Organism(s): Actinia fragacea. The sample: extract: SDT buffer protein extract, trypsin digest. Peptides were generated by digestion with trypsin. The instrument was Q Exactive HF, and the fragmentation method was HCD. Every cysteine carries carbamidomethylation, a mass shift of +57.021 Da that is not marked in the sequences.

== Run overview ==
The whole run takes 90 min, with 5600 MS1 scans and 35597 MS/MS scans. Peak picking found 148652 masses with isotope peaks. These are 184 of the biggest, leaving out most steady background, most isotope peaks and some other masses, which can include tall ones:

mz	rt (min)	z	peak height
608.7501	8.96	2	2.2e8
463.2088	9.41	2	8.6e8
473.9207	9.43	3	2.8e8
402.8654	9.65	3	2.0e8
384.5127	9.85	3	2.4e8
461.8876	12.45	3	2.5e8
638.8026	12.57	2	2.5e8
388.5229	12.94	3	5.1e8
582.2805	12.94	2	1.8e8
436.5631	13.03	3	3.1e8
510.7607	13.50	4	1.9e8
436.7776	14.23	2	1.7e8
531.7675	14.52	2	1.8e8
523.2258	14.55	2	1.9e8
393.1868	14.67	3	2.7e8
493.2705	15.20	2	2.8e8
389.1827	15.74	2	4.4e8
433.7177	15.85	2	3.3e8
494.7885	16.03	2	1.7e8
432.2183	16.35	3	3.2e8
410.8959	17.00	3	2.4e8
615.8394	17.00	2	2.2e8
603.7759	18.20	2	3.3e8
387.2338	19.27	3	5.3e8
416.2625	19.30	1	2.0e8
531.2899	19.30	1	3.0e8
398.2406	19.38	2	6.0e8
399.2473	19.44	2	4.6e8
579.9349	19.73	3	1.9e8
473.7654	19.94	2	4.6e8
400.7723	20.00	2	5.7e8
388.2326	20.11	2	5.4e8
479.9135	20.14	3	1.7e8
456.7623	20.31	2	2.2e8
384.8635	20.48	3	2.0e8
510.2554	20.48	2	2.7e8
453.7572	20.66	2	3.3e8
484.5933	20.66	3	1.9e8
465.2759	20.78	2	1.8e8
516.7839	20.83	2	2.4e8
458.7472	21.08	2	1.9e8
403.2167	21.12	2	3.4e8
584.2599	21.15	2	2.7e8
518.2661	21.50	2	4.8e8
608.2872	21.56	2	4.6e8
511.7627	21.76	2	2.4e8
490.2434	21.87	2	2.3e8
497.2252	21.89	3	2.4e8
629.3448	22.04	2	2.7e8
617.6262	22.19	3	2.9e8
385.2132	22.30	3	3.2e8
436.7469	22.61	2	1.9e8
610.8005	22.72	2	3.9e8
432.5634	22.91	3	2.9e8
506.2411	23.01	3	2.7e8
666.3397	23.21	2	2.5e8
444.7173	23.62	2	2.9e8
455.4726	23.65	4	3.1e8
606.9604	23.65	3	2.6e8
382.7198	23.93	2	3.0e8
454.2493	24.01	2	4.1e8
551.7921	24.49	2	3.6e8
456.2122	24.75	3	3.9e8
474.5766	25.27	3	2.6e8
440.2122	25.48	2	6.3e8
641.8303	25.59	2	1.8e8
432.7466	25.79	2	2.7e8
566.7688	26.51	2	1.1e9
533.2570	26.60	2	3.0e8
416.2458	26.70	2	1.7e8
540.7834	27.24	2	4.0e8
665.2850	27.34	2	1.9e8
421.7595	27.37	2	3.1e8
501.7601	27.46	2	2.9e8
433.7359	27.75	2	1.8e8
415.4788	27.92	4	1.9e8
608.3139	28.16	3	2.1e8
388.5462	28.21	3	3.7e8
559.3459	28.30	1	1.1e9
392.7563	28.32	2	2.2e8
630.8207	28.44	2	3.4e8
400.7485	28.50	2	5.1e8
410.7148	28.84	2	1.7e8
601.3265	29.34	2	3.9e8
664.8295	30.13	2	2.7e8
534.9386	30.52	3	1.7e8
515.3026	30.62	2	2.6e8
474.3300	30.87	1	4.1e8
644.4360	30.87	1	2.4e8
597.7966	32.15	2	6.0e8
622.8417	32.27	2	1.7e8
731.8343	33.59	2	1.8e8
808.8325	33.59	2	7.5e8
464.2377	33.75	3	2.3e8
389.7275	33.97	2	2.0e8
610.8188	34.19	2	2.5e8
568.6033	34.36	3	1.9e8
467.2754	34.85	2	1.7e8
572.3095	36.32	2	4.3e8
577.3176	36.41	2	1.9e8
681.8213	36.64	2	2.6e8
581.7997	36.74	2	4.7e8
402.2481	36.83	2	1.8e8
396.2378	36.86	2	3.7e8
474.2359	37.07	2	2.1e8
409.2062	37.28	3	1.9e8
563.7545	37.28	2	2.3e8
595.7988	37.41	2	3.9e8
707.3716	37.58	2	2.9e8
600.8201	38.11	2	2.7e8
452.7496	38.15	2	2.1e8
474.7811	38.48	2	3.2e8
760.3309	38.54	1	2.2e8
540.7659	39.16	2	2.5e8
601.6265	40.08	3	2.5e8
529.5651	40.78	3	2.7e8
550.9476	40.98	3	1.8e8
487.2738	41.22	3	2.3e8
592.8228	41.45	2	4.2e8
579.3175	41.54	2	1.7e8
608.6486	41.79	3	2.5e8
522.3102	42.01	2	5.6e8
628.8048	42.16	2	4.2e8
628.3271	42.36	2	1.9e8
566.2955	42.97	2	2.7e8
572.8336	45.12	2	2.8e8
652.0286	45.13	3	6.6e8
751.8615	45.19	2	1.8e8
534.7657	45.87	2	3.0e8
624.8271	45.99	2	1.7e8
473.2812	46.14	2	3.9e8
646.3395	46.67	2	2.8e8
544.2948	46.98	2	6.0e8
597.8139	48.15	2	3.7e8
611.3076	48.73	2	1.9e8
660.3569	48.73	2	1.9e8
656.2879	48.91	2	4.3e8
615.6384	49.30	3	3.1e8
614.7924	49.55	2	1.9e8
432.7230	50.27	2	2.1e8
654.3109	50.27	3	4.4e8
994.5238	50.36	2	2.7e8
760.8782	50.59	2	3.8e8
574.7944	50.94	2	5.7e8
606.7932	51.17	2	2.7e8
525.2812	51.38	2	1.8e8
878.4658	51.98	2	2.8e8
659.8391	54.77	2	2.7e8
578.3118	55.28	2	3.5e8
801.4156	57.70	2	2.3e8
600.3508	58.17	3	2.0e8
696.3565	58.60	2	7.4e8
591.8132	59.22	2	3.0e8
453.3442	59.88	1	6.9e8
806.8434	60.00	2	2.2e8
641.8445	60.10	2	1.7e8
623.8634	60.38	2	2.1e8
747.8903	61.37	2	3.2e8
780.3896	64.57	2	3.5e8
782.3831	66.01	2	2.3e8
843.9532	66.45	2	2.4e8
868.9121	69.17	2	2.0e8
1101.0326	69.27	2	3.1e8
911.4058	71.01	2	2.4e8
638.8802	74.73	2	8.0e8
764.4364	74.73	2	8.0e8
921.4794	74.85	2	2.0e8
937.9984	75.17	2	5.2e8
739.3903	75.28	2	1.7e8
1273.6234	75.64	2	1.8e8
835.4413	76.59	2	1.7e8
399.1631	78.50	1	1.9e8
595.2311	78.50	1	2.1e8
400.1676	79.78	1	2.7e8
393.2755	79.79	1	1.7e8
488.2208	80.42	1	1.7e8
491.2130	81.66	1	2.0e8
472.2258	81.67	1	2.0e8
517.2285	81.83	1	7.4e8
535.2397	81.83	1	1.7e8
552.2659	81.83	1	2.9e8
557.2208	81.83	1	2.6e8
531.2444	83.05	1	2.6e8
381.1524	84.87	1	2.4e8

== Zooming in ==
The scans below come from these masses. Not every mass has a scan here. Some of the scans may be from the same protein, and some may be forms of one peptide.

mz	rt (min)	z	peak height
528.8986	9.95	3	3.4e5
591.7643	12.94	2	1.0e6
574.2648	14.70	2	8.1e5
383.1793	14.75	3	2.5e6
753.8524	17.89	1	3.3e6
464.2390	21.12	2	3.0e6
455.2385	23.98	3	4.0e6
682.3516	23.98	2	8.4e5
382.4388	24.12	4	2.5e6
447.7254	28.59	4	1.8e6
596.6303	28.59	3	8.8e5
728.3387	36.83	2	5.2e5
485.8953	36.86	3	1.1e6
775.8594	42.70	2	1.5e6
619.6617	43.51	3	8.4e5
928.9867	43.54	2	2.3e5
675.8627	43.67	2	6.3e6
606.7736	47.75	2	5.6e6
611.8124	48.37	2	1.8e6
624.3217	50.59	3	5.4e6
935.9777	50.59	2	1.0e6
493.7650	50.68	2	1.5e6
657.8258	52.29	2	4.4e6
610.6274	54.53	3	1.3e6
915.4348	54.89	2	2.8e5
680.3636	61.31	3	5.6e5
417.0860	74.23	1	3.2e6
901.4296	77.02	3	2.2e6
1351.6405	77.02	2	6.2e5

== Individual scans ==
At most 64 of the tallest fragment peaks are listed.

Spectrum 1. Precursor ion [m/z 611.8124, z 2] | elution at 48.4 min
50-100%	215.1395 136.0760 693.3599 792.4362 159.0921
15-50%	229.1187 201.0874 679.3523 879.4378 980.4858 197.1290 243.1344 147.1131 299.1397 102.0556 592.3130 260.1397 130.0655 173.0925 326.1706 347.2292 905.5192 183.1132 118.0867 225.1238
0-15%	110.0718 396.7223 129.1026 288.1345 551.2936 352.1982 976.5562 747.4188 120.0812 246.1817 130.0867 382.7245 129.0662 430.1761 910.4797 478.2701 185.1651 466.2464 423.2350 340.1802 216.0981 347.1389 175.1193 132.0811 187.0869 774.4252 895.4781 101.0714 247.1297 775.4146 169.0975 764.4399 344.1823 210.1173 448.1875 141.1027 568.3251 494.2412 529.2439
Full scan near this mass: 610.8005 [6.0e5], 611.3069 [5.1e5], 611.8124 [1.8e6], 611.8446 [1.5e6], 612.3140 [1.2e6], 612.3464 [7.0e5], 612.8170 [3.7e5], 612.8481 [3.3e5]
Interpretation: ELTWTNMTVK (0.99)
Annotated peaks:
* 147.1131 = y1
* 246.1817 = y2
* 347.2292 = y3
* 478.2701 = y4
* 592.3130 = y5
* 693.3599 = y6
* 879.4378 = y7
* 980.4858 = y8
* 243.1344 = b2
* 344.1823 = b3
* 129.1026 = y1-H2O
* 130.0867 = y1-NH3
* 225.1238 = b2-H2O
* 326.1706 = b3-H2O
* 102.0556 = a1
* 215.1395 = a2
* 347.1389 = internal TNM
* 448.1875 = internal TNMT
* 159.0921 = immonium W

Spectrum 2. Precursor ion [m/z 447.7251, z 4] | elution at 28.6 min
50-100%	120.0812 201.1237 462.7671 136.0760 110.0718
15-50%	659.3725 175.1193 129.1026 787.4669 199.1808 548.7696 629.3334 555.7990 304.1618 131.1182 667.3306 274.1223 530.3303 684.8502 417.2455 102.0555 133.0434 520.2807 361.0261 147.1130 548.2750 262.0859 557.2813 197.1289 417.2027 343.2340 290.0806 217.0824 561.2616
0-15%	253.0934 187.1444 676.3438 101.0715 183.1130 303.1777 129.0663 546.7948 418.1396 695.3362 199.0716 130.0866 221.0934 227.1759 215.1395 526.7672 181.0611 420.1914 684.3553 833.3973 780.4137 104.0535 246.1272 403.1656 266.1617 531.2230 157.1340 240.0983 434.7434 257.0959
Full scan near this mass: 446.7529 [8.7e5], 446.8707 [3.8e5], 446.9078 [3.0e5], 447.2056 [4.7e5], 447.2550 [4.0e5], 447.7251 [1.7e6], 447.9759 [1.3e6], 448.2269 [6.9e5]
Interpretation: LCEQFADHKELIER (0.99)
Annotated peaks:
* 175.1193 = y1
* 304.1618 = y2
* 417.2455 = y3
* 530.3303 = y4
* 659.3725 = y5
* 787.4669 = y6
* 462.7671 = y7++
* 520.2807 = y8++
* 555.7990 = y9++
* 629.3334 = y10++
* 274.1223 = b2
* 403.1656 = b3
* 531.2230 = b4
* 420.1914 = b10+++
* 546.7948 = y9-H2O++
* 684.3553 = y11-H2O++
* 684.8502 = y11-NH3++
* 246.1272 = a2
* 199.1808 = internal LI-CO
* 227.1759 = internal LI
* 253.0934 = internal DH
* 262.0859 = internal CE-CO
* 266.1617 = internal HK
* 290.0806 = internal CE
* 418.1396 = internal CEQ
* 101.0715 = immonium Q
* 102.0555 = immonium E
* 110.0718 = immonium H
* 120.0812 = immonium F
* 133.0434 = immonium C(cam)

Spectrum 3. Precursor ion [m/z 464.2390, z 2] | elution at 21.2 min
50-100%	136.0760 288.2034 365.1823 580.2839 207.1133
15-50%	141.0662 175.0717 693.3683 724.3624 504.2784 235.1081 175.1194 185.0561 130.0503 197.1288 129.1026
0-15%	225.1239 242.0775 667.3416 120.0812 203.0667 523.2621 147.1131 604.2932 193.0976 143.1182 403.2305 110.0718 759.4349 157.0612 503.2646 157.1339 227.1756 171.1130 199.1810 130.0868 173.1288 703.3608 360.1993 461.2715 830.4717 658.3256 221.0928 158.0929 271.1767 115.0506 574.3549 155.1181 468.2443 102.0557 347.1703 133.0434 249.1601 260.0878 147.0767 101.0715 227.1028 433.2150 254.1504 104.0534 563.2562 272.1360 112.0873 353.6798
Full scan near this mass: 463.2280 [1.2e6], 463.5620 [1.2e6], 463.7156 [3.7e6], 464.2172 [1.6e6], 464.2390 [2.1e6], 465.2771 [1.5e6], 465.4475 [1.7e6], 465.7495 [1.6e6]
Interpretation: AYIGYANR (0.90)
Annotated peaks:
* 175.1194 = y1
* 360.1993 = y3
* 523.2621 = y4
* 580.2839 = y5
* 693.3683 = y6
* 235.1081 = b2
* 158.0929 = y1-NH3
* 272.1360 = y2-NH3
* 563.2562 = y5-NH3
* 207.1133 = a2
* 112.0873 = immonium R-NH3
* 136.0760 = immonium Y

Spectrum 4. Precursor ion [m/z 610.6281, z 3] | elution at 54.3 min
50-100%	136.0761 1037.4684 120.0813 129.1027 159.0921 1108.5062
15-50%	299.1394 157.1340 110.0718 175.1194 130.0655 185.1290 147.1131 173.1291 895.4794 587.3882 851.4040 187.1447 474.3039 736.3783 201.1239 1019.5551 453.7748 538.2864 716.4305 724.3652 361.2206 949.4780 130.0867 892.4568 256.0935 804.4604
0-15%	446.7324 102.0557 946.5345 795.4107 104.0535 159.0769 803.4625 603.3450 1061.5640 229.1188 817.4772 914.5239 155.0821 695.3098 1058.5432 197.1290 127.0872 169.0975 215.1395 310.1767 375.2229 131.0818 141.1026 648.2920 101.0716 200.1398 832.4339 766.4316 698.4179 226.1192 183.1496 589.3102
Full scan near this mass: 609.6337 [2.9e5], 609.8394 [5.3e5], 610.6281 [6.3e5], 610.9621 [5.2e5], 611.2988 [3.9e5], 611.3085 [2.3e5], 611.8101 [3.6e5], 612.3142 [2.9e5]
Interpretation: IGHDNTGWGPAWYLDK (0.99)
Annotated peaks:
* 147.1131 = y1
* 375.2229 = y3
* 538.2864 = y4
* 724.3652 = y5
* 795.4107 = y6
* 892.4568 = y7
* 446.7324 = y7++
* 949.4780 = y8
* 695.3098 = b7
* 129.1027 = y1-H2O
* 130.0867 = y1-NH3
* 226.1192 = internal GPA
* 110.0718 = immonium H
* 136.0761 = immonium Y
* 159.0921 = immonium W

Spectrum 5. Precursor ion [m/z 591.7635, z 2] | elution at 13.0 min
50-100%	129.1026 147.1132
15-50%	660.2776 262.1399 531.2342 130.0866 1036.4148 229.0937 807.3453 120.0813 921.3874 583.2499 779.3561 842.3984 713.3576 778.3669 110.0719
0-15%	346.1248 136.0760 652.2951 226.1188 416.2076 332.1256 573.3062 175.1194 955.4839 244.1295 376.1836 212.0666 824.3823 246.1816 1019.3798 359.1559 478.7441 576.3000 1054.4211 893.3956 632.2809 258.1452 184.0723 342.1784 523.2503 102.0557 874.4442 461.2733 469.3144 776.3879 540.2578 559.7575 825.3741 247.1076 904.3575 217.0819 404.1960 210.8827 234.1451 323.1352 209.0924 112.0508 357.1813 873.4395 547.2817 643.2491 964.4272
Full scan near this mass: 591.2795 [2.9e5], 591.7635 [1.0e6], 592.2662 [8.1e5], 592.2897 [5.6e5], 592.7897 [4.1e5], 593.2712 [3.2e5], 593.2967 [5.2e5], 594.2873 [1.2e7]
Interpretation: RVCDEFNDK (0.99)
Annotated peaks:
* 147.1132 = y1
* 262.1399 = y2
* 376.1836 = y3
* 523.2503 = y4
* 652.2951 = y5
* 416.2076 = b3
* 531.2342 = b4
* 660.2776 = b5
* 807.3453 = b6
* 921.3874 = b7
* 1036.4148 = b8
* 129.1026 = y1-H2O
* 130.0866 = y1-NH3
* 244.1295 = y2-H2O
* 359.1559 = y3-NH3
* 643.2491 = b5-NH3
* 904.3575 = b7-NH3
* 1019.3798 = b8-NH3
* 632.2809 = a5
* 779.3561 = a6
* 893.3956 = a7
* 583.2499 = precursor-NH3++
* 102.0557 = immonium E
* 120.0813 = immonium F

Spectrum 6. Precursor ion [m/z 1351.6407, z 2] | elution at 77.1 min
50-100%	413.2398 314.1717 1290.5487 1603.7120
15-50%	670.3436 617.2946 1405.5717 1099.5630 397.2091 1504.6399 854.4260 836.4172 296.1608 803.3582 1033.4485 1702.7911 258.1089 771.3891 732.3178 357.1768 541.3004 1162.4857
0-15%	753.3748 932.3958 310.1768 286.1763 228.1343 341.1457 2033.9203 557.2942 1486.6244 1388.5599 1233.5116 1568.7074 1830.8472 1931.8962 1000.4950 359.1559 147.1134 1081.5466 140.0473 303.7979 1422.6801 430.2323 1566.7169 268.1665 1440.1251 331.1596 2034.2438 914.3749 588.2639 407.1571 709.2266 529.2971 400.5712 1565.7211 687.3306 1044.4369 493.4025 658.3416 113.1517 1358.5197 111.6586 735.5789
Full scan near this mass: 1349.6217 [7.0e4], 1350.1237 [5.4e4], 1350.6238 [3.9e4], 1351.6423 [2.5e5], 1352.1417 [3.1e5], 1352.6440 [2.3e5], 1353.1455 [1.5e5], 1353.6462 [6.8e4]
Interpretation: [Acetyl]-ASIVQETTQVVVDGAETEADGYSYK (0.99)
Annotated peaks:
* 147.1134 = y1
* 310.1768 = y2
* 397.2091 = y3
* 617.2946 = y5
* 732.3178 = y6
* 803.3582 = y7
* 932.3958 = y8
* 1033.4485 = y9
* 1162.4857 = y10
* 1233.5116 = y11
* 1290.5487 = y12
* 1405.5717 = y13
* 1504.6399 = y14
* 1603.7120 = y15
* 1702.7911 = y16
* 1830.8472 = y17
* 1931.8962 = y18
* 314.1717 = b3
* 413.2398 = b4
* 541.3004 = b5
* 670.3436 = b6
* 771.3891 = b7
* 1000.4950 = b9
* 1099.5630 = b10
* 1388.5599 = y13-NH3
* 1486.6244 = y14-H2O
* 296.1608 = b3-H2O
* 753.3748 = b7-H2O
* 854.4260 = b8-H2O
* 1081.5466 = b10-H2O
* 286.1763 = a3
* 228.1343 = internal VQ
* 258.1089 = internal QE
* 331.1596 = internal TTQ
* 341.1457 = internal QET-H2O
* 357.1768 = internal VQE
* 359.1559 = internal QET
* 407.1571 = internal ADGY
* 430.2323 = internal TTQV

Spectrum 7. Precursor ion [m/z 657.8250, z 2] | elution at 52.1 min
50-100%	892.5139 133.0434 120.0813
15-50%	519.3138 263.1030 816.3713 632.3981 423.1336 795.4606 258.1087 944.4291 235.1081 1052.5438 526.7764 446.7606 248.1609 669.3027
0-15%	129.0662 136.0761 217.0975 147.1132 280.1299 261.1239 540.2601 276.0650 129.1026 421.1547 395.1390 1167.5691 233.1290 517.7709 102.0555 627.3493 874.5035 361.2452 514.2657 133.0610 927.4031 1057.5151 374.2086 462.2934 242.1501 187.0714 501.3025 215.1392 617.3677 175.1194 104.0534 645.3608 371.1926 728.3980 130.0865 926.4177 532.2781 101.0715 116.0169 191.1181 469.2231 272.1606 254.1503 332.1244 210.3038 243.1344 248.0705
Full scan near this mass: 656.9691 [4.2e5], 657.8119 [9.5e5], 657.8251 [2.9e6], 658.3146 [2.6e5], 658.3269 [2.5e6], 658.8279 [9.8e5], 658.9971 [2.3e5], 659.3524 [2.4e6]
Interpretation: FDCPYLGTLTK (0.99)
Annotated peaks:
* 147.1132 = y1
* 248.1609 = y2
* 361.2452 = y3
* 462.2934 = y4
* 519.3138 = y5
* 632.3981 = y6
* 795.4606 = y7
* 892.5139 = y8
* 446.7606 = y8++
* 1052.5438 = y9
* 526.7764 = y9++
* 1167.5691 = y10
* 263.1030 = b2
* 423.1336 = b3
* 129.1026 = y1-H2O
* 130.0865 = y1-NH3
* 501.3025 = y5-H2O
* 874.5035 = y8-H2O
* 517.7709 = y9-H2O++
* 235.1081 = a2
* 395.1390 = a3
* 215.1392 = internal TL
* 233.1290 = internal PY-CO
* 248.0705 = internal DC-CO
* 254.1503 = internal LGT-H2O
* 261.1239 = internal PY
* 272.1606 = internal LGT
* 276.0650 = internal DC
* 374.2086 = internal PYL
* 421.1547 = internal CPY
* 532.2781 = internal PYLGT
* 645.3608 = internal PYLGTL
* 120.0813 = immonium F
* 133.0434 = immonium C(cam)
* 136.0761 = immonium Y

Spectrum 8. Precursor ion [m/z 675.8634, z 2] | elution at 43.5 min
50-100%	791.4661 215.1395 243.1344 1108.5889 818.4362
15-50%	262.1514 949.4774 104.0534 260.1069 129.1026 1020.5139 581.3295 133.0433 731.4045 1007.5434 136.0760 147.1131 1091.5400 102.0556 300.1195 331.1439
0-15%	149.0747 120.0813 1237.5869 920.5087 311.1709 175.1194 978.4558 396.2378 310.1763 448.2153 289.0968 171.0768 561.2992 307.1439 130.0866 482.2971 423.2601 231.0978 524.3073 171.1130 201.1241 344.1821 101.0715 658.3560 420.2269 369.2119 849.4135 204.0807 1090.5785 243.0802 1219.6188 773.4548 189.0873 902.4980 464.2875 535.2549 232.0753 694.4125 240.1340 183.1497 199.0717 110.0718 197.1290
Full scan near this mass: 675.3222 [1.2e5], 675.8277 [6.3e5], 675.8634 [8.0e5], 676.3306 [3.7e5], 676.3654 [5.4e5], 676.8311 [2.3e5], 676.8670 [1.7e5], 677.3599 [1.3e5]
Interpretation: IETSEPLGTLYK (0.99)
Annotated peaks:
* 147.1131 = y1
* 310.1763 = y2
* 423.2601 = y3
* 524.3073 = y4
* 581.3295 = y5
* 694.4125 = y6
* 791.4661 = y7
* 396.2378 = y7++
* 920.5087 = y8
* 1007.5434 = y9
* 1108.5889 = y10
* 243.1344 = b2
* 344.1821 = b3
* 129.1026 = y1-H2O
* 130.0866 = y1-NH3
* 773.4548 = y7-H2O
* 902.4980 = y8-H2O
* 1090.5785 = y10-H2O
* 1219.6188 = y11-H2O
* 215.1395 = a2
* 171.0768 = internal TS-H2O
* 171.1130 = internal LG
* 189.0873 = internal TS
* 231.0978 = internal ET
* 369.2119 = internal PLGT
* 482.2971 = internal PLGTL
* 102.0556 = immonium E
* 136.0760 = immonium Y

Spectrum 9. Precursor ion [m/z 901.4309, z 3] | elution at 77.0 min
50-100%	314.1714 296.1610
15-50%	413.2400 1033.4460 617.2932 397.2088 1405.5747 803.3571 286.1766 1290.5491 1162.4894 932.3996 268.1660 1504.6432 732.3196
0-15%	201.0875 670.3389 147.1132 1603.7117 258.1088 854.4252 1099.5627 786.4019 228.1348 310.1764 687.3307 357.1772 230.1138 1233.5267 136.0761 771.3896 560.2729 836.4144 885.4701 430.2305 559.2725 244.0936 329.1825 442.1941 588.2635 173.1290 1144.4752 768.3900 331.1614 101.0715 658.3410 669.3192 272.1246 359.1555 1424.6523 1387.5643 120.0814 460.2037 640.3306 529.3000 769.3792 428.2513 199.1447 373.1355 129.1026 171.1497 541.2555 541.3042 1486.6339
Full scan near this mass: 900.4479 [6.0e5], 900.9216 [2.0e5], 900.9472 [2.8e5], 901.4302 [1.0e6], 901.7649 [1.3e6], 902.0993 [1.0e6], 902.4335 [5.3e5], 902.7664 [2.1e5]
The same neutral mass as scan 6, at another charge and at about the same time. The peaks in common include that scan's y8, y9, y10, y11, y12, y13, y14 and y15.
Interpretation: [Acetyl]-ASIVQETTQVVVDGAETEADGYSYK (0.99)
Annotated peaks:
* 147.1132 = y1
* 310.1764 = y2
* 397.2088 = y3
* 560.2729 = y4
* 617.2932 = y5
* 732.3196 = y6
* 803.3571 = y7
* 932.3996 = y8
* 1033.4460 = y9
* 1162.4894 = y10
* 1233.5267 = y11
* 1290.5491 = y12
* 1405.5747 = y13
* 1504.6432 = y14
* 1603.7117 = y15
* 201.0875 = b2
* 314.1714 = b3
* 413.2400 = b4
* 670.3389 = b6
* 771.3896 = b7
* 1099.5627 = b10
* 129.1026 = y1-H2O
* 272.1246 = y4-NH3++
* 1144.4752 = y10-H2O
* 1387.5643 = y13-H2O
* 1486.6339 = y14-H2O
* 296.1610 = b3-H2O
* 854.4252 = b8-H2O
* 286.1766 = a3
* 171.1497 = internal VV-CO
* 199.1447 = internal VV
* 228.1348 = internal VQ
* 230.1138 = internal TQ
* 244.0936 = internal DGA
* 258.1088 = internal QE
* 329.1825 = internal TQV
* 331.1614 = internal TTQ
* 357.1772 = internal VQE
* 359.1555 = internal QET
* 373.1355 = internal DGAE
* 428.2513 = internal SIVQ
* 430.2305 = internal TTQV
* 460.2037 = internal QETT
* 101.0715 = immonium Q
* 136.0761 = immonium Y

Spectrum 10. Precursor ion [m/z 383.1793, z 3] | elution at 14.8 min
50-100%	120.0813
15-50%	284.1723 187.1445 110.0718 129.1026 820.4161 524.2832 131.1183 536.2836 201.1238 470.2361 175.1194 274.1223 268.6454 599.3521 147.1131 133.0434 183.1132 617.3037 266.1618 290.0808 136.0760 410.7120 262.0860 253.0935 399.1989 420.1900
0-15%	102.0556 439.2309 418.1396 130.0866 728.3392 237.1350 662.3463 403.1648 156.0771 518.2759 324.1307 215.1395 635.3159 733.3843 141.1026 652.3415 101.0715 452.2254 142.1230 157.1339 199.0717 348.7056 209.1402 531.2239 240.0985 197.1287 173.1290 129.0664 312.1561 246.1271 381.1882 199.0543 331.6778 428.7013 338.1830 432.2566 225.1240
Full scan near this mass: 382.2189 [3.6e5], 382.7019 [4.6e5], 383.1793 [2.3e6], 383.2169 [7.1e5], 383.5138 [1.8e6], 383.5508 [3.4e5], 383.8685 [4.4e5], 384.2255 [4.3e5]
Against scan 2, this peptide measures about 640.36 Da lighter. Shared peaks include that scan's b2, b3 and b4. Moved by the same mass: scan 2's y6 to 147.1131 (y1 here).
Interpretation: LCEQFADHK (0.99)
Annotated peaks:
* 147.1131 = y1
* 284.1723 = y2
* 399.1989 = y3
* 470.2361 = y4
* 617.3037 = y5
* 274.1223 = b2
* 403.1648 = b3
* 531.2239 = b4
* 129.1026 = y1-H2O
* 130.0866 = y1-NH3
* 266.1618 = y2-H2O
* 381.1882 = y3-H2O
* 452.2254 = y4-H2O
* 728.3392 = y6-NH3
* 428.7013 = y7-H2O++
* 246.1271 = a2
* 324.1307 = internal ADH
* 418.1396 = internal CEQ
* 101.0715 = immonium Q
* 102.0556 = immonium E
* 110.0718 = immonium H
* 120.0813 = immonium F
* 133.0434 = immonium C(cam)

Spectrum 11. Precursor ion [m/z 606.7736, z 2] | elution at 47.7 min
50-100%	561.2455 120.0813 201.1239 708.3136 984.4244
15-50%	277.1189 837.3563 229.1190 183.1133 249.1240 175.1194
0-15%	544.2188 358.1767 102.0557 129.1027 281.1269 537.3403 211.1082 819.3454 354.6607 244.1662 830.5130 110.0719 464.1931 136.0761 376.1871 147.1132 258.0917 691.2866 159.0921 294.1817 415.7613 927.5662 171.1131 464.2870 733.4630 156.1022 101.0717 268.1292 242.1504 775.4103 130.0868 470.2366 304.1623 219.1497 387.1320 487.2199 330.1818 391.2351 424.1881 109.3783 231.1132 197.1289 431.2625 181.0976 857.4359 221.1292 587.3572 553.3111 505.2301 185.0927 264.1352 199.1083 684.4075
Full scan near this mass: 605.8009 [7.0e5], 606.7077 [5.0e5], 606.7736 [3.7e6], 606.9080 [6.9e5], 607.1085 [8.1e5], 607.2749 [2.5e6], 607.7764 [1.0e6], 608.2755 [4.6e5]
Interpretation: EVFEFPCER (0.99)
Annotated peaks:
* 175.1194 = y1
* 304.1623 = y2
* 464.1931 = y3
* 561.2455 = y4
* 281.1269 = y4++
* 708.3136 = y5
* 354.6607 = y5++
* 837.3563 = y6
* 984.4244 = y7
* 229.1190 = b2
* 376.1871 = b3
* 505.2301 = b4
* 544.2188 = y4-NH3
* 691.2866 = y5-NH3
* 819.3454 = y6-H2O
* 211.1082 = b2-H2O
* 358.1767 = b3-H2O
* 487.2199 = b4-H2O
* 102.0557 = a1
* 201.1239 = a2
* 249.1240 = internal FE-CO
* 258.0917 = internal PC
* 277.1189 = internal FE
* 387.1320 = internal PCE
* 424.1881 = internal FEF
* 120.0813 = immonium F

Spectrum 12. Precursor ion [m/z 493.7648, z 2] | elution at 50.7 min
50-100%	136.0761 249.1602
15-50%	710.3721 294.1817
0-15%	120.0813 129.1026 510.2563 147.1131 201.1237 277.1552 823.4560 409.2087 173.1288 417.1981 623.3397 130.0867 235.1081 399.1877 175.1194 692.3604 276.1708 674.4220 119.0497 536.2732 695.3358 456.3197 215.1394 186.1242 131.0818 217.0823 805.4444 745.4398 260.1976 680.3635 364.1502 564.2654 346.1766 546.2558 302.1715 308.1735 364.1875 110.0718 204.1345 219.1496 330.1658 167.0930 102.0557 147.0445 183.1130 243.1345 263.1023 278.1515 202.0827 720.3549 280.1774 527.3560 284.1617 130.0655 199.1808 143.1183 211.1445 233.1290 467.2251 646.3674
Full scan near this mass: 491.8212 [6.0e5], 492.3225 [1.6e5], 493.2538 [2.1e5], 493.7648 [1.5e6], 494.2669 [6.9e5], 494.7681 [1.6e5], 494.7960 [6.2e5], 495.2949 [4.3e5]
Interpretation: YLSLTDFK (0.99)
Annotated peaks:
* 147.1131 = y1
* 294.1817 = y2
* 409.2087 = y3
* 510.2563 = y4
* 623.3397 = y5
* 710.3721 = y6
* 823.4560 = y7
* 277.1552 = b2
* 364.1875 = b3
* 129.1026 = y1-H2O
* 130.0867 = y1-NH3
* 276.1708 = y2-H2O
* 692.3604 = y6-H2O
* 805.4444 = y7-H2O
* 346.1766 = b3-H2O
* 249.1602 = a2
* 173.1288 = internal LS-CO
* 183.1130 = internal LS-H2O
* 201.1237 = internal LS
* 215.1394 = internal LT
* 217.0823 = internal TD
* 235.1081 = internal DF-CO
* 263.1023 = internal DF
* 284.1617 = internal SLT-H2O
* 302.1715 = internal SLT
* 330.1658 = internal LTD
* 364.1502 = internal TDF
* 417.1981 = internal SLTD
* 120.0813 = immonium F
* 136.0761 = immonium Y

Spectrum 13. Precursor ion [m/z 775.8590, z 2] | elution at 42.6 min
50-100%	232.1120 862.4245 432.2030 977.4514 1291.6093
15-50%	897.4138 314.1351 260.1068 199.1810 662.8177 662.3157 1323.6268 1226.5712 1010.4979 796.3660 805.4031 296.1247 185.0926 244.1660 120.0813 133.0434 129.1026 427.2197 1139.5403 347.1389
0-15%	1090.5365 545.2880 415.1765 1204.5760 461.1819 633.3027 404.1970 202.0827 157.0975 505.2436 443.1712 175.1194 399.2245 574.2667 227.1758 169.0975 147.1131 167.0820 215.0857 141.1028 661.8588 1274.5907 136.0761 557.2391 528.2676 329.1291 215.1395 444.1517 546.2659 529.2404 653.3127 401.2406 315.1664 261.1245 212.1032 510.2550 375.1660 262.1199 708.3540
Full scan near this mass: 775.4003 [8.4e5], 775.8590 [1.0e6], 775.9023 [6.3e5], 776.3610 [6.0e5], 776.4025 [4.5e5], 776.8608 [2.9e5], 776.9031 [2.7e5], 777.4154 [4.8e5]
Interpretation: CVSNIDGPYLPCR (0.99)
Annotated peaks:
* 175.1194 = y1
* 432.2030 = y3
* 545.2880 = y4
* 708.3540 = y5
* 805.4031 = y6
* 862.4245 = y7
* 977.4514 = y8
* 1090.5365 = y9
* 1204.5760 = y10
* 1291.6093 = y11
* 260.1068 = b2
* 347.1389 = b3
* 461.1819 = b4
* 574.2667 = b5
* 415.1765 = y3-NH3
* 1274.5907 = y11-NH3
* 329.1291 = b3-H2O
* 443.1712 = b4-H2O
* 444.1517 = b4-NH3
* 557.2391 = b5-NH3
* 133.0434 = a1
* 232.1120 = a2
* 202.0827 = internal SN
* 261.1245 = internal PY
* 315.1664 = internal SNI
* 136.0761 = immonium Y

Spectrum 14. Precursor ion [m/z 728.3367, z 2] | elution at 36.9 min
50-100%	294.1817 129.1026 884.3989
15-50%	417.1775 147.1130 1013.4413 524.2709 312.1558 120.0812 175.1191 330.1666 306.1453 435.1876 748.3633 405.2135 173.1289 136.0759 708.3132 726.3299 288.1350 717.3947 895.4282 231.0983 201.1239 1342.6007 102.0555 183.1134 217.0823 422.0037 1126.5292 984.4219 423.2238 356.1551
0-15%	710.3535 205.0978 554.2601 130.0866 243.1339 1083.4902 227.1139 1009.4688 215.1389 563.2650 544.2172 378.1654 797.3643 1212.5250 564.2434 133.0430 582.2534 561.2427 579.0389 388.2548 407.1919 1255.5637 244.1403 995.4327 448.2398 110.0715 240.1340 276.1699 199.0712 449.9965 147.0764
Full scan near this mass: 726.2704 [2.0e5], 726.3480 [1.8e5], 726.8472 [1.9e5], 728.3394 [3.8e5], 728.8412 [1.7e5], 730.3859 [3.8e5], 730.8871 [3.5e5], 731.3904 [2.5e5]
Compared with scan 11, this peptide measures about 243.13 Da heavier. The peaks in common include that scan's y1, y4, y5 and y7. Moved by the same mass: that scan's b4 to 748.3633 (b6 here).
Interpretation: SREVFEFPCER (0.99)
Annotated peaks:
* 175.1191 = y1
* 561.2427 = y4
* 708.3132 = y5
* 984.4219 = y7
* 1083.4902 = y8
* 1212.5250 = y9
* 244.1403 = b2
* 748.3633 = b6
* 895.4282 = b7
* 544.2172 = y4-NH3
* 227.1139 = b2-NH3
* 356.1551 = b3-NH3
* 102.0555 = immonium E
* 120.0812 = immonium F
* 133.0430 = immonium C(cam)

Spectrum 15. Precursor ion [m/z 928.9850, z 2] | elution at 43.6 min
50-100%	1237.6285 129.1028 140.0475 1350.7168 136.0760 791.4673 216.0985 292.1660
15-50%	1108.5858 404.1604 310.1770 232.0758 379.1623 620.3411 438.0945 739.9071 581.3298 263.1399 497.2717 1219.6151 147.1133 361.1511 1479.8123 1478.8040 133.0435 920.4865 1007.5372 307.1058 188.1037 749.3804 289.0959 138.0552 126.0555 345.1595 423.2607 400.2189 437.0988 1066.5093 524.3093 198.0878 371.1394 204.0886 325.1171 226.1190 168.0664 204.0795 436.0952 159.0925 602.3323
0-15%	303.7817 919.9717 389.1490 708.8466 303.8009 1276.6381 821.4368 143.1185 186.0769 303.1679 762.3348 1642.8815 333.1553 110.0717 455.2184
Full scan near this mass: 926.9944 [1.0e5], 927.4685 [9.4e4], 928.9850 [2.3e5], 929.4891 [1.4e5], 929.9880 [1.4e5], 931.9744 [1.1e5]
Relative to scan 8, this peptide measures about 506.24 Da heavier. Recurring here: that scan's y1, y2, y3, y4, y5, y7, y9 and y10. Shifted by that mass: scan 8's b2 to 749.3804 (b6 here).
Interpretation: NTYKIETSEPLGTLYK (0.99)
Annotated peaks:
* 147.1133 = y1
* 310.1770 = y2
* 423.2607 = y3
* 524.3093 = y4
* 581.3298 = y5
* 791.4673 = y7
* 1007.5372 = y9
* 1108.5858 = y10
* 1237.6285 = y11
* 1350.7168 = y12
* 1478.8040 = y13
* 739.9071 = y13++
* 821.4368 = y14++
* 216.0985 = b2
* 379.1623 = b3
* 620.3411 = b5
* 749.3804 = b6
* 1066.5093 = b9
* 1276.6381 = b11
* 129.1028 = y1-H2O
* 292.1660 = y2-H2O
* 1219.6151 = y11-H2O
* 198.0878 = b2-H2O
* 361.1511 = b3-H2O
* 602.3323 = b5-H2O
* 708.8466 = b13-H2O++
* 188.1037 = a2
* 919.9717 = precursor-H2O++
* 136.0760 = immonium Y
* 1479.8123 = y13 isotope

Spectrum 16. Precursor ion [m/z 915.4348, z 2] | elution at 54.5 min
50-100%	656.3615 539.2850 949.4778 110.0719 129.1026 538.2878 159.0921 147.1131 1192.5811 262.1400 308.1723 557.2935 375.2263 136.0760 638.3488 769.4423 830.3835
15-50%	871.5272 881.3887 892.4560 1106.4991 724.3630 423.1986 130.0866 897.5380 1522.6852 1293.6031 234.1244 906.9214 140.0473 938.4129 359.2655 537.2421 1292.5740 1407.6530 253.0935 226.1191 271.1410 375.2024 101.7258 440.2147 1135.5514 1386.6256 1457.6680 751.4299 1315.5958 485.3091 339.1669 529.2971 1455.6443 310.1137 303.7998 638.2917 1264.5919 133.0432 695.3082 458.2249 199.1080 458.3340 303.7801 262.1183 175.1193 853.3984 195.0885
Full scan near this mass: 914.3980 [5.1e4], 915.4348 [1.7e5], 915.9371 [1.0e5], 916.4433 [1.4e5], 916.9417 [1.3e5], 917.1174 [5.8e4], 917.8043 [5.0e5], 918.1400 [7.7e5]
The same neutral mass as scan 4, in a different charge state and at about the same time. The peaks in common include that scan's b7, y1, y3, y4, y5, y7 and y8.
Interpretation: IGHDNTGWGPAWYLDK (0.99)
Annotated peaks:
* 147.1131 = y1
* 262.1400 = y2
* 375.2263 = y3
* 538.2878 = y4
* 724.3630 = y5
* 892.4560 = y7
* 949.4778 = y8
* 1135.5514 = y9
* 1192.5811 = y10
* 1407.6530 = y12
* 1522.6852 = y13
* 830.3835 = y14++
* 308.1723 = b3
* 423.1986 = b4
* 537.2421 = b5
* 638.2917 = b6
* 695.3082 = b7
* 881.3887 = b8
* 938.4129 = b9
* 1106.4991 = b11
* 1292.5740 = b12
* 1455.6443 = b13
* 129.1026 = y1-H2O
* 130.0866 = y1-NH3
* 853.3984 = a8
* 1264.5919 = a12
* 906.9214 = precursor-NH3++
* 195.0885 = internal GH
* 226.1191 = internal GPA
* 253.0935 = internal HD
* 310.1137 = internal GHD
* 110.0719 = immonium H
* 136.0760 = immonium Y
* 159.0921 = immonium W

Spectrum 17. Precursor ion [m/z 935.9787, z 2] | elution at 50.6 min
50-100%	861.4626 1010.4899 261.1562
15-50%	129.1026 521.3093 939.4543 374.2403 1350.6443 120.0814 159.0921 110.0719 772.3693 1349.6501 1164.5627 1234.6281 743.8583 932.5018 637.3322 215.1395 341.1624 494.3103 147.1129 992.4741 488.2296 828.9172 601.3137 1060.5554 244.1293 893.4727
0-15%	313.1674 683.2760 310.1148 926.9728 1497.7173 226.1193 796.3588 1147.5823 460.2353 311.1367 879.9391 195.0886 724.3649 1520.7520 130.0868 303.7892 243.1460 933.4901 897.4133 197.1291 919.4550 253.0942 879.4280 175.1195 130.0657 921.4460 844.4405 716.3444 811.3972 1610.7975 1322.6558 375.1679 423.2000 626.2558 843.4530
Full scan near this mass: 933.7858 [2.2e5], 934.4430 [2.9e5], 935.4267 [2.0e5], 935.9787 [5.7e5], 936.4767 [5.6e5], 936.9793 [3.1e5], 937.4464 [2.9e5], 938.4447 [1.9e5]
Interpretation: none found

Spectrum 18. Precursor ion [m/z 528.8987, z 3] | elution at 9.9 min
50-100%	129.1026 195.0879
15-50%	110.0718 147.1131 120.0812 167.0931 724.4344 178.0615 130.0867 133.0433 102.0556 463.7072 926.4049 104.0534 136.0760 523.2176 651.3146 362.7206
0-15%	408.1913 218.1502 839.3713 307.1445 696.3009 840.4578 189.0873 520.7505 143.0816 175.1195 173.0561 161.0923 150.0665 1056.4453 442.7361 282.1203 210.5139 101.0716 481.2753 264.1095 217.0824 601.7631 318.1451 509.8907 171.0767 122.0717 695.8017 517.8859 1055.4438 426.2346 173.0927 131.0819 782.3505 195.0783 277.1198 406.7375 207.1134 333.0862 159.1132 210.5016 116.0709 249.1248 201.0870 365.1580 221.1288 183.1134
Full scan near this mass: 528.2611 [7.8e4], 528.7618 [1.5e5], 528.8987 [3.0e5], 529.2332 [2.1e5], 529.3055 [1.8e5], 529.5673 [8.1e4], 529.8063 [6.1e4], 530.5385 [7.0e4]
Interpretation: GHSTFESGMKDTCK (0.99)
Annotated peaks:
* 147.1131 = y1
* 307.1445 = y2
* 408.1913 = y3
* 523.2176 = y4
* 651.3146 = y5
* 782.3505 = y6
* 839.3713 = y7
* 926.4049 = y8
* 463.7072 = y8++
* 1055.4438 = y9
* 601.7631 = y10++
* 695.8017 = y12++
* 509.8907 = y13+++
* 195.0879 = b2
* 282.1203 = b3
* 129.1026 = y1-H2O
* 130.0867 = y1-NH3
* 264.1095 = b3-H2O
* 365.1580 = b4-H2O
* 167.0931 = a2
* 161.0923 = internal ST-CO
* 171.0767 = internal ST-H2O
* 189.0873 = internal ST
* 217.0824 = internal ES
* 221.1288 = internal TF-CO
* 249.1248 = internal TF
* 277.1198 = internal FE
* 102.0556 = immonium E
* 104.0534 = immonium M
* 110.0718 = immonium H
* 120.0812 = immonium F
* 133.0433 = immonium C(cam)
* 696.3009 = y12++ isotope

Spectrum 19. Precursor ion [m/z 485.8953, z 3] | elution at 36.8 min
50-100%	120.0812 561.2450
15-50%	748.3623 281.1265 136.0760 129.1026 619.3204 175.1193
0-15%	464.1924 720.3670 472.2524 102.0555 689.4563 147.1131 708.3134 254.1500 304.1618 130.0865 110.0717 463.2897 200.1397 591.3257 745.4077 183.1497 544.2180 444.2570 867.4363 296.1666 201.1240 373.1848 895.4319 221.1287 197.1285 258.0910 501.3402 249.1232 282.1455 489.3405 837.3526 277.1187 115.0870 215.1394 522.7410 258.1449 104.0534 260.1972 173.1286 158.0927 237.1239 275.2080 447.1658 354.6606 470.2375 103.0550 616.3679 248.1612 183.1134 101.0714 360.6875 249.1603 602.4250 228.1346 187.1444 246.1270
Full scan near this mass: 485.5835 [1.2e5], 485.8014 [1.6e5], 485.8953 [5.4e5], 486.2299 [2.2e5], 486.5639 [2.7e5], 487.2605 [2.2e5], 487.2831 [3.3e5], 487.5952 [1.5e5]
Same neutral mass as scan 14, at another charge and at about the same time. Recurring here: scan 14's b6, b7, y1, y4 and y5.
Interpretation: SREVFEFPCER (0.99)
Annotated peaks:
* 175.1193 = y1
* 304.1618 = y2
* 464.1924 = y3
* 561.2450 = y4
* 281.1265 = y4++
* 708.3134 = y5
* 354.6606 = y5++
* 837.3526 = y6
* 373.1848 = b3
* 472.2524 = b4
* 619.3204 = b5
* 748.3623 = b6
* 895.4319 = b7
* 158.0927 = y1-NH3
* 447.1658 = y3-NH3
* 544.2180 = y4-NH3
* 444.2570 = a4
* 591.3257 = a5
* 720.3670 = a6
* 867.4363 = a7
* 249.1232 = internal FE-CO
* 258.0910 = internal PC
* 277.1187 = internal FE
* 102.0555 = immonium E
* 120.0812 = immonium F

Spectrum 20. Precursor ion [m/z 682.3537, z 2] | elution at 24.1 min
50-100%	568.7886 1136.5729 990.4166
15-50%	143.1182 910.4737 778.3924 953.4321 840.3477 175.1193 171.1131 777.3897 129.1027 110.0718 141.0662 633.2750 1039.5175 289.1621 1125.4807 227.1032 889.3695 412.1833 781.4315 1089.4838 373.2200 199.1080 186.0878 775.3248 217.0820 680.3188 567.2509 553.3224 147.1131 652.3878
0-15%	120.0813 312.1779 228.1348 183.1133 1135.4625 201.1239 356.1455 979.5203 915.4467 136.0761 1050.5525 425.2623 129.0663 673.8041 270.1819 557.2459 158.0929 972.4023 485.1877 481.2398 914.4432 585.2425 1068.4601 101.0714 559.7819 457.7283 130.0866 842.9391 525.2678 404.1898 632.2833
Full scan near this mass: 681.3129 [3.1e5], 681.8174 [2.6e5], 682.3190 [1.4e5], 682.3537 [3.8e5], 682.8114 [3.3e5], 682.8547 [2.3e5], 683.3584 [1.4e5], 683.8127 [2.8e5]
Interpretation: GAVPEEEVQIHR (0.99)
Annotated peaks:
* 175.1193 = y1
* 312.1779 = y2
* 425.2623 = y3
* 553.3224 = y4
* 652.3878 = y5
* 781.4315 = y6
* 910.4737 = y7
* 1039.5175 = y8
* 1136.5729 = y9
* 568.7886 = y9++
* 129.0663 = b2
* 228.1348 = b3
* 158.0929 = y1-NH3
* 559.7819 = y9-H2O++
* 101.0714 = a2
* 356.1455 = internal PEE
* 485.1877 = internal PEEE
* 110.0718 = immonium H

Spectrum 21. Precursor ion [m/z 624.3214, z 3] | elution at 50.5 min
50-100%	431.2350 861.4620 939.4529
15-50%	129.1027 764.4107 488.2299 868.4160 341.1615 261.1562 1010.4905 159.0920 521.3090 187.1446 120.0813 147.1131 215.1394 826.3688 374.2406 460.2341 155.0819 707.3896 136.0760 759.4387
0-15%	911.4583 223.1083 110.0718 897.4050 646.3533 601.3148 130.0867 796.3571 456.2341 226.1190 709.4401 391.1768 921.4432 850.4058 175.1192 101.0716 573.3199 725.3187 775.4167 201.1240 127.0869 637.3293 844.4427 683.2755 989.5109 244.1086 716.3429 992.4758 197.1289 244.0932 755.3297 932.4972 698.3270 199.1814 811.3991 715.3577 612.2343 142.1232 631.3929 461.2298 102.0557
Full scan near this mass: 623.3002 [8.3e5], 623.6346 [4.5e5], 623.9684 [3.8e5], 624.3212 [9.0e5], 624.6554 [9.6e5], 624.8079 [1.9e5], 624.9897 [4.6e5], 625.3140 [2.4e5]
Interpretation: ITIGH[Oxidation]DSAGAAPGWFLNK (0.50)
Annotated peaks:
* 147.1131 = y1
* 261.1562 = y2
* 374.2406 = y3
* 521.3090 = y4
* 707.3896 = y5
* 764.4107 = y6
* 861.4620 = y7
* 431.2350 = y7++
* 932.4972 = y8
* 215.1394 = b2
* 811.3991 = b8
* 868.4160 = b9
* 939.4529 = b10
* 1010.4905 = b11
* 129.1027 = y1-H2O
* 130.0867 = y1-NH3
* 844.4427 = y7-NH3
* 197.1289 = b2-H2O
* 850.4058 = b9-H2O
* 921.4432 = b10-H2O
* 461.2298 = b10-H2O++
* 992.4758 = b11-H2O
* 187.1446 = a2
* 911.4583 = a10
* 127.0869 = internal PG-CO
* 155.0819 = internal PG
* 226.1190 = internal APG
* 244.1086 = internal GW
* 341.1615 = internal PGW
* 391.1768 = internal GWF
* 488.2299 = internal PGWF
* 601.3148 = internal PGWFL
* 715.3577 = internal PGWFLN
* 110.0718 = immonium H
* 120.0813 = immonium F
* 159.0920 = immonium W

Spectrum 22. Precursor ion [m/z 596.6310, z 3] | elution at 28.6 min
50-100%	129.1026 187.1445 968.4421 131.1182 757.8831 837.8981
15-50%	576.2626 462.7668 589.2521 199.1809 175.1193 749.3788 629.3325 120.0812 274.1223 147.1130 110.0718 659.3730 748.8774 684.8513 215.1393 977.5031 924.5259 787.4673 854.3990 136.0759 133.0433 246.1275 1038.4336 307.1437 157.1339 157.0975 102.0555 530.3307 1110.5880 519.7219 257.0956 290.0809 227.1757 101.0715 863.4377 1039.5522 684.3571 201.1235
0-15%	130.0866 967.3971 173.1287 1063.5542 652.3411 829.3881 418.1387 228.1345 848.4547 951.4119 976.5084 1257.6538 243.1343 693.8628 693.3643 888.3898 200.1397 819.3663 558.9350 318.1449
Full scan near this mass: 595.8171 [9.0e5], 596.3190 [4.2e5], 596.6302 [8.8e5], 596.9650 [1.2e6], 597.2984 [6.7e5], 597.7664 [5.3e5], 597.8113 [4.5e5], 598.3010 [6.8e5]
Same neutral mass as scan 2, at another charge and at about the same time. Recurring here: scan 2's b2, y1, y4, y5, y6, y7++ and y10++.
Interpretation: LCEQFADHKELIER (0.99)
Annotated peaks:
* 175.1193 = y1
* 530.3307 = y4
* 659.3730 = y5
* 787.4673 = y6
* 924.5259 = y7
* 462.7668 = y7++
* 1039.5522 = y8
* 1110.5880 = y9
* 1257.6538 = y10
* 629.3325 = y10++
* 693.3643 = y11++
* 757.8831 = y12++
* 837.8981 = y13++
* 558.9350 = y13+++
* 274.1223 = b2
* 684.3571 = y11-H2O++
* 684.8513 = y11-NH3++
* 748.8774 = y12-H2O++
* 829.3881 = y13-NH3++
* 246.1275 = a2
* 418.1387 = internal CEQ
* 101.0715 = immonium Q
* 102.0555 = immonium E
* 110.0718 = immonium H
* 120.0812 = immonium F
* 133.0433 = immonium C(cam)
* 693.8628 = y11++ isotope
* 749.3788 = y12-H2O++ isotope

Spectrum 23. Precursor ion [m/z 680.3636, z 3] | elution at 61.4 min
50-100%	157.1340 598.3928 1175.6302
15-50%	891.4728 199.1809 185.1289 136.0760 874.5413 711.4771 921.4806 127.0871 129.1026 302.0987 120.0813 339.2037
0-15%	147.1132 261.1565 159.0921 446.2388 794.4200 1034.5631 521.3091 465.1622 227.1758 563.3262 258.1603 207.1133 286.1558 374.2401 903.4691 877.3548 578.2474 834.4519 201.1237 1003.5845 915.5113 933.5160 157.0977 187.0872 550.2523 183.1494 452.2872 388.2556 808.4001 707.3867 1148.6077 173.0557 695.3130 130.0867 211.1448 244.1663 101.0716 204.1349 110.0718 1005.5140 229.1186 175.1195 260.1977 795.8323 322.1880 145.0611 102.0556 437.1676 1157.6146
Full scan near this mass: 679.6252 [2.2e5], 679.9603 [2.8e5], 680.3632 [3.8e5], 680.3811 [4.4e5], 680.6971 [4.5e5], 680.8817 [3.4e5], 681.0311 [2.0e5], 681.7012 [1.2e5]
Interpretation: IIIAHDNSGLNPSWFLNK (0.99)
Annotated peaks:
* 147.1132 = y1
* 261.1565 = y2
* 374.2401 = y3
* 521.3091 = y4
* 707.3867 = y5
* 794.4200 = y6
* 891.4728 = y7
* 446.2388 = y7++
* 1005.5140 = y8
* 1175.6302 = y10
* 227.1758 = b2
* 921.4806 = b9
* 1034.5631 = b10
* 1148.6077 = b11
* 129.1026 = y1-H2O
* 130.0867 = y1-NH3
* 1157.6146 = y10-H2O
* 903.4691 = b9-H2O
* 199.1809 = a2
* 322.1880 = internal IAH
* 110.0718 = immonium H
* 120.0813 = immonium F
* 159.0921 = immonium W

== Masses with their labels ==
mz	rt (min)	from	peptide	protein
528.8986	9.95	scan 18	GHSTFESGMKDTCK	a variant or close relative of Uncharacterized protein LOC116306425 isoform X1 (A0A6P8IYU9)
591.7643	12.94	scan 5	RVCDEFNDK	Uncharacterized protein LOC116302509 (A0A6P8IL43)
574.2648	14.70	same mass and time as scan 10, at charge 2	LCEQFADHK	Uncharacterized protein LOC116298724 (A0A6P8IBY6)
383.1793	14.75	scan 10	LCEQFADHK	Uncharacterized protein LOC116298724 (A0A6P8IBY6)
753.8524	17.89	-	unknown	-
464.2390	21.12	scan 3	AYIGYANR	Uncharacterized protein LOC116302509 (A0A6P8IL43)
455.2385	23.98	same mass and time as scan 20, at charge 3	GAVPEEEVQIHR	Small ribosomal subunit protein uS10 (A0A6P8HBZ6)
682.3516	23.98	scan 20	GAVPEEEVQIHR	Small ribosomal subunit protein uS10 (A0A6P8HBZ6)
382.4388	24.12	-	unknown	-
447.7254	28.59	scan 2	LCEQFADHKELIER	Uncharacterized protein LOC116298724 (A0A6P8IBY6)
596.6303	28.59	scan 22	LCEQFADHKELIER	Uncharacterized protein LOC116298724 (A0A6P8IBY6)
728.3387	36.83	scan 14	SREVFEFPCER	Uncharacterized protein LOC116306425 isoform X1 (A0A6P8IYU9)
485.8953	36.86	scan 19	SREVFEFPCER	Uncharacterized protein LOC116306425 isoform X1 (A0A6P8IYU9)
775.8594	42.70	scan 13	CVSNIDGPYLPCR	Uncharacterized protein LOC116302509 (A0A6P8IL43)
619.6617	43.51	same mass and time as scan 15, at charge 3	NTYKIETSEPLGTLYK	Uncharacterized protein LOC116306425 isoform X1 (A0A6P8IYU9)
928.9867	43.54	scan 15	NTYKIETSEPLGTLYK	Uncharacterized protein LOC116306425 isoform X1 (A0A6P8IYU9)
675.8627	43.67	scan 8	IETSEPLGTLYK	Uncharacterized protein LOC116306425 isoform X1 (A0A6P8IYU9)
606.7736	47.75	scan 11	EVFEFPCER	Uncharacterized protein LOC116306425 isoform X1 (A0A6P8IYU9)
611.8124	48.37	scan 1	ELTWTNMTVK	Uncharacterized protein LOC116306425 isoform X1 (A0A6P8IYU9)
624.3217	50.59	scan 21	ITIGH[Oxidation]DSAGAAPGWFLNK (only a guess)	Uncharacterized protein LOC116306425 isoform X1 (A0A6P8IYU9), if the peptide is right
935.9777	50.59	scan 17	unknown	-
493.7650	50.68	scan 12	YLSLTDFK	Large ribosomal subunit protein eL14 (A0A6P8I8S8)
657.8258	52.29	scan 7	FDCPYLGTLTK	Uncharacterized protein LOC116306425 isoform X1 (A0A6P8IYU9)
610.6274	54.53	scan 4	IGHDNTGWGPAWYLDK	Uncharacterized protein LOC116306425 isoform X1 (A0A6P8IYU9)
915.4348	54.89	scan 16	IGHDNTGWGPAWYLDK	Uncharacterized protein LOC116306425 isoform X1 (A0A6P8IYU9)
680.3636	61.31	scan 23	IIIAHDNSGLNPSWFLNK	a variant or close relative of Uncharacterized protein LOC116306425 isoform X1 (A0A6P8IYU9)
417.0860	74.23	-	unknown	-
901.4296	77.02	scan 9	[Acetyl]-ASIVQETTQVVVDGAETEADGYSYK	Uncharacterized protein LOC116306425 isoform X1 (A0A6P8IYU9)
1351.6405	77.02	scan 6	[Acetyl]-ASIVQETTQVVVDGAETEADGYSYK	Uncharacterized protein LOC116306425 isoform X1 (A0A6P8IYU9)

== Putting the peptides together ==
- Scans 1, 4, 6, 7, 8, 9, 11, 14, 15, 16, 18, 19 and 23: 10 peptides of Uncharacterized protein LOC116306425 isoform X1 (LOC116306425, A0A6P8IYU9, Actinia tenebrosa) or of its close relatives. Scan 21 may belong here too.
- Scans 2, 10 and 22: 2 peptides of Uncharacterized protein LOC116298724 (LOC116298724, A0A6P8IBY6, Actinia tenebrosa). These scans cover residues 146-159 of its 168 residues.
- Scans 3, 5 and 13: 3 peptides of Uncharacterized protein LOC116302509 (LOC116302509, A0A6P8IL43, Actinia tenebrosa). These scans cover residues 755-776 and 1222-1229 of its 1434 residues.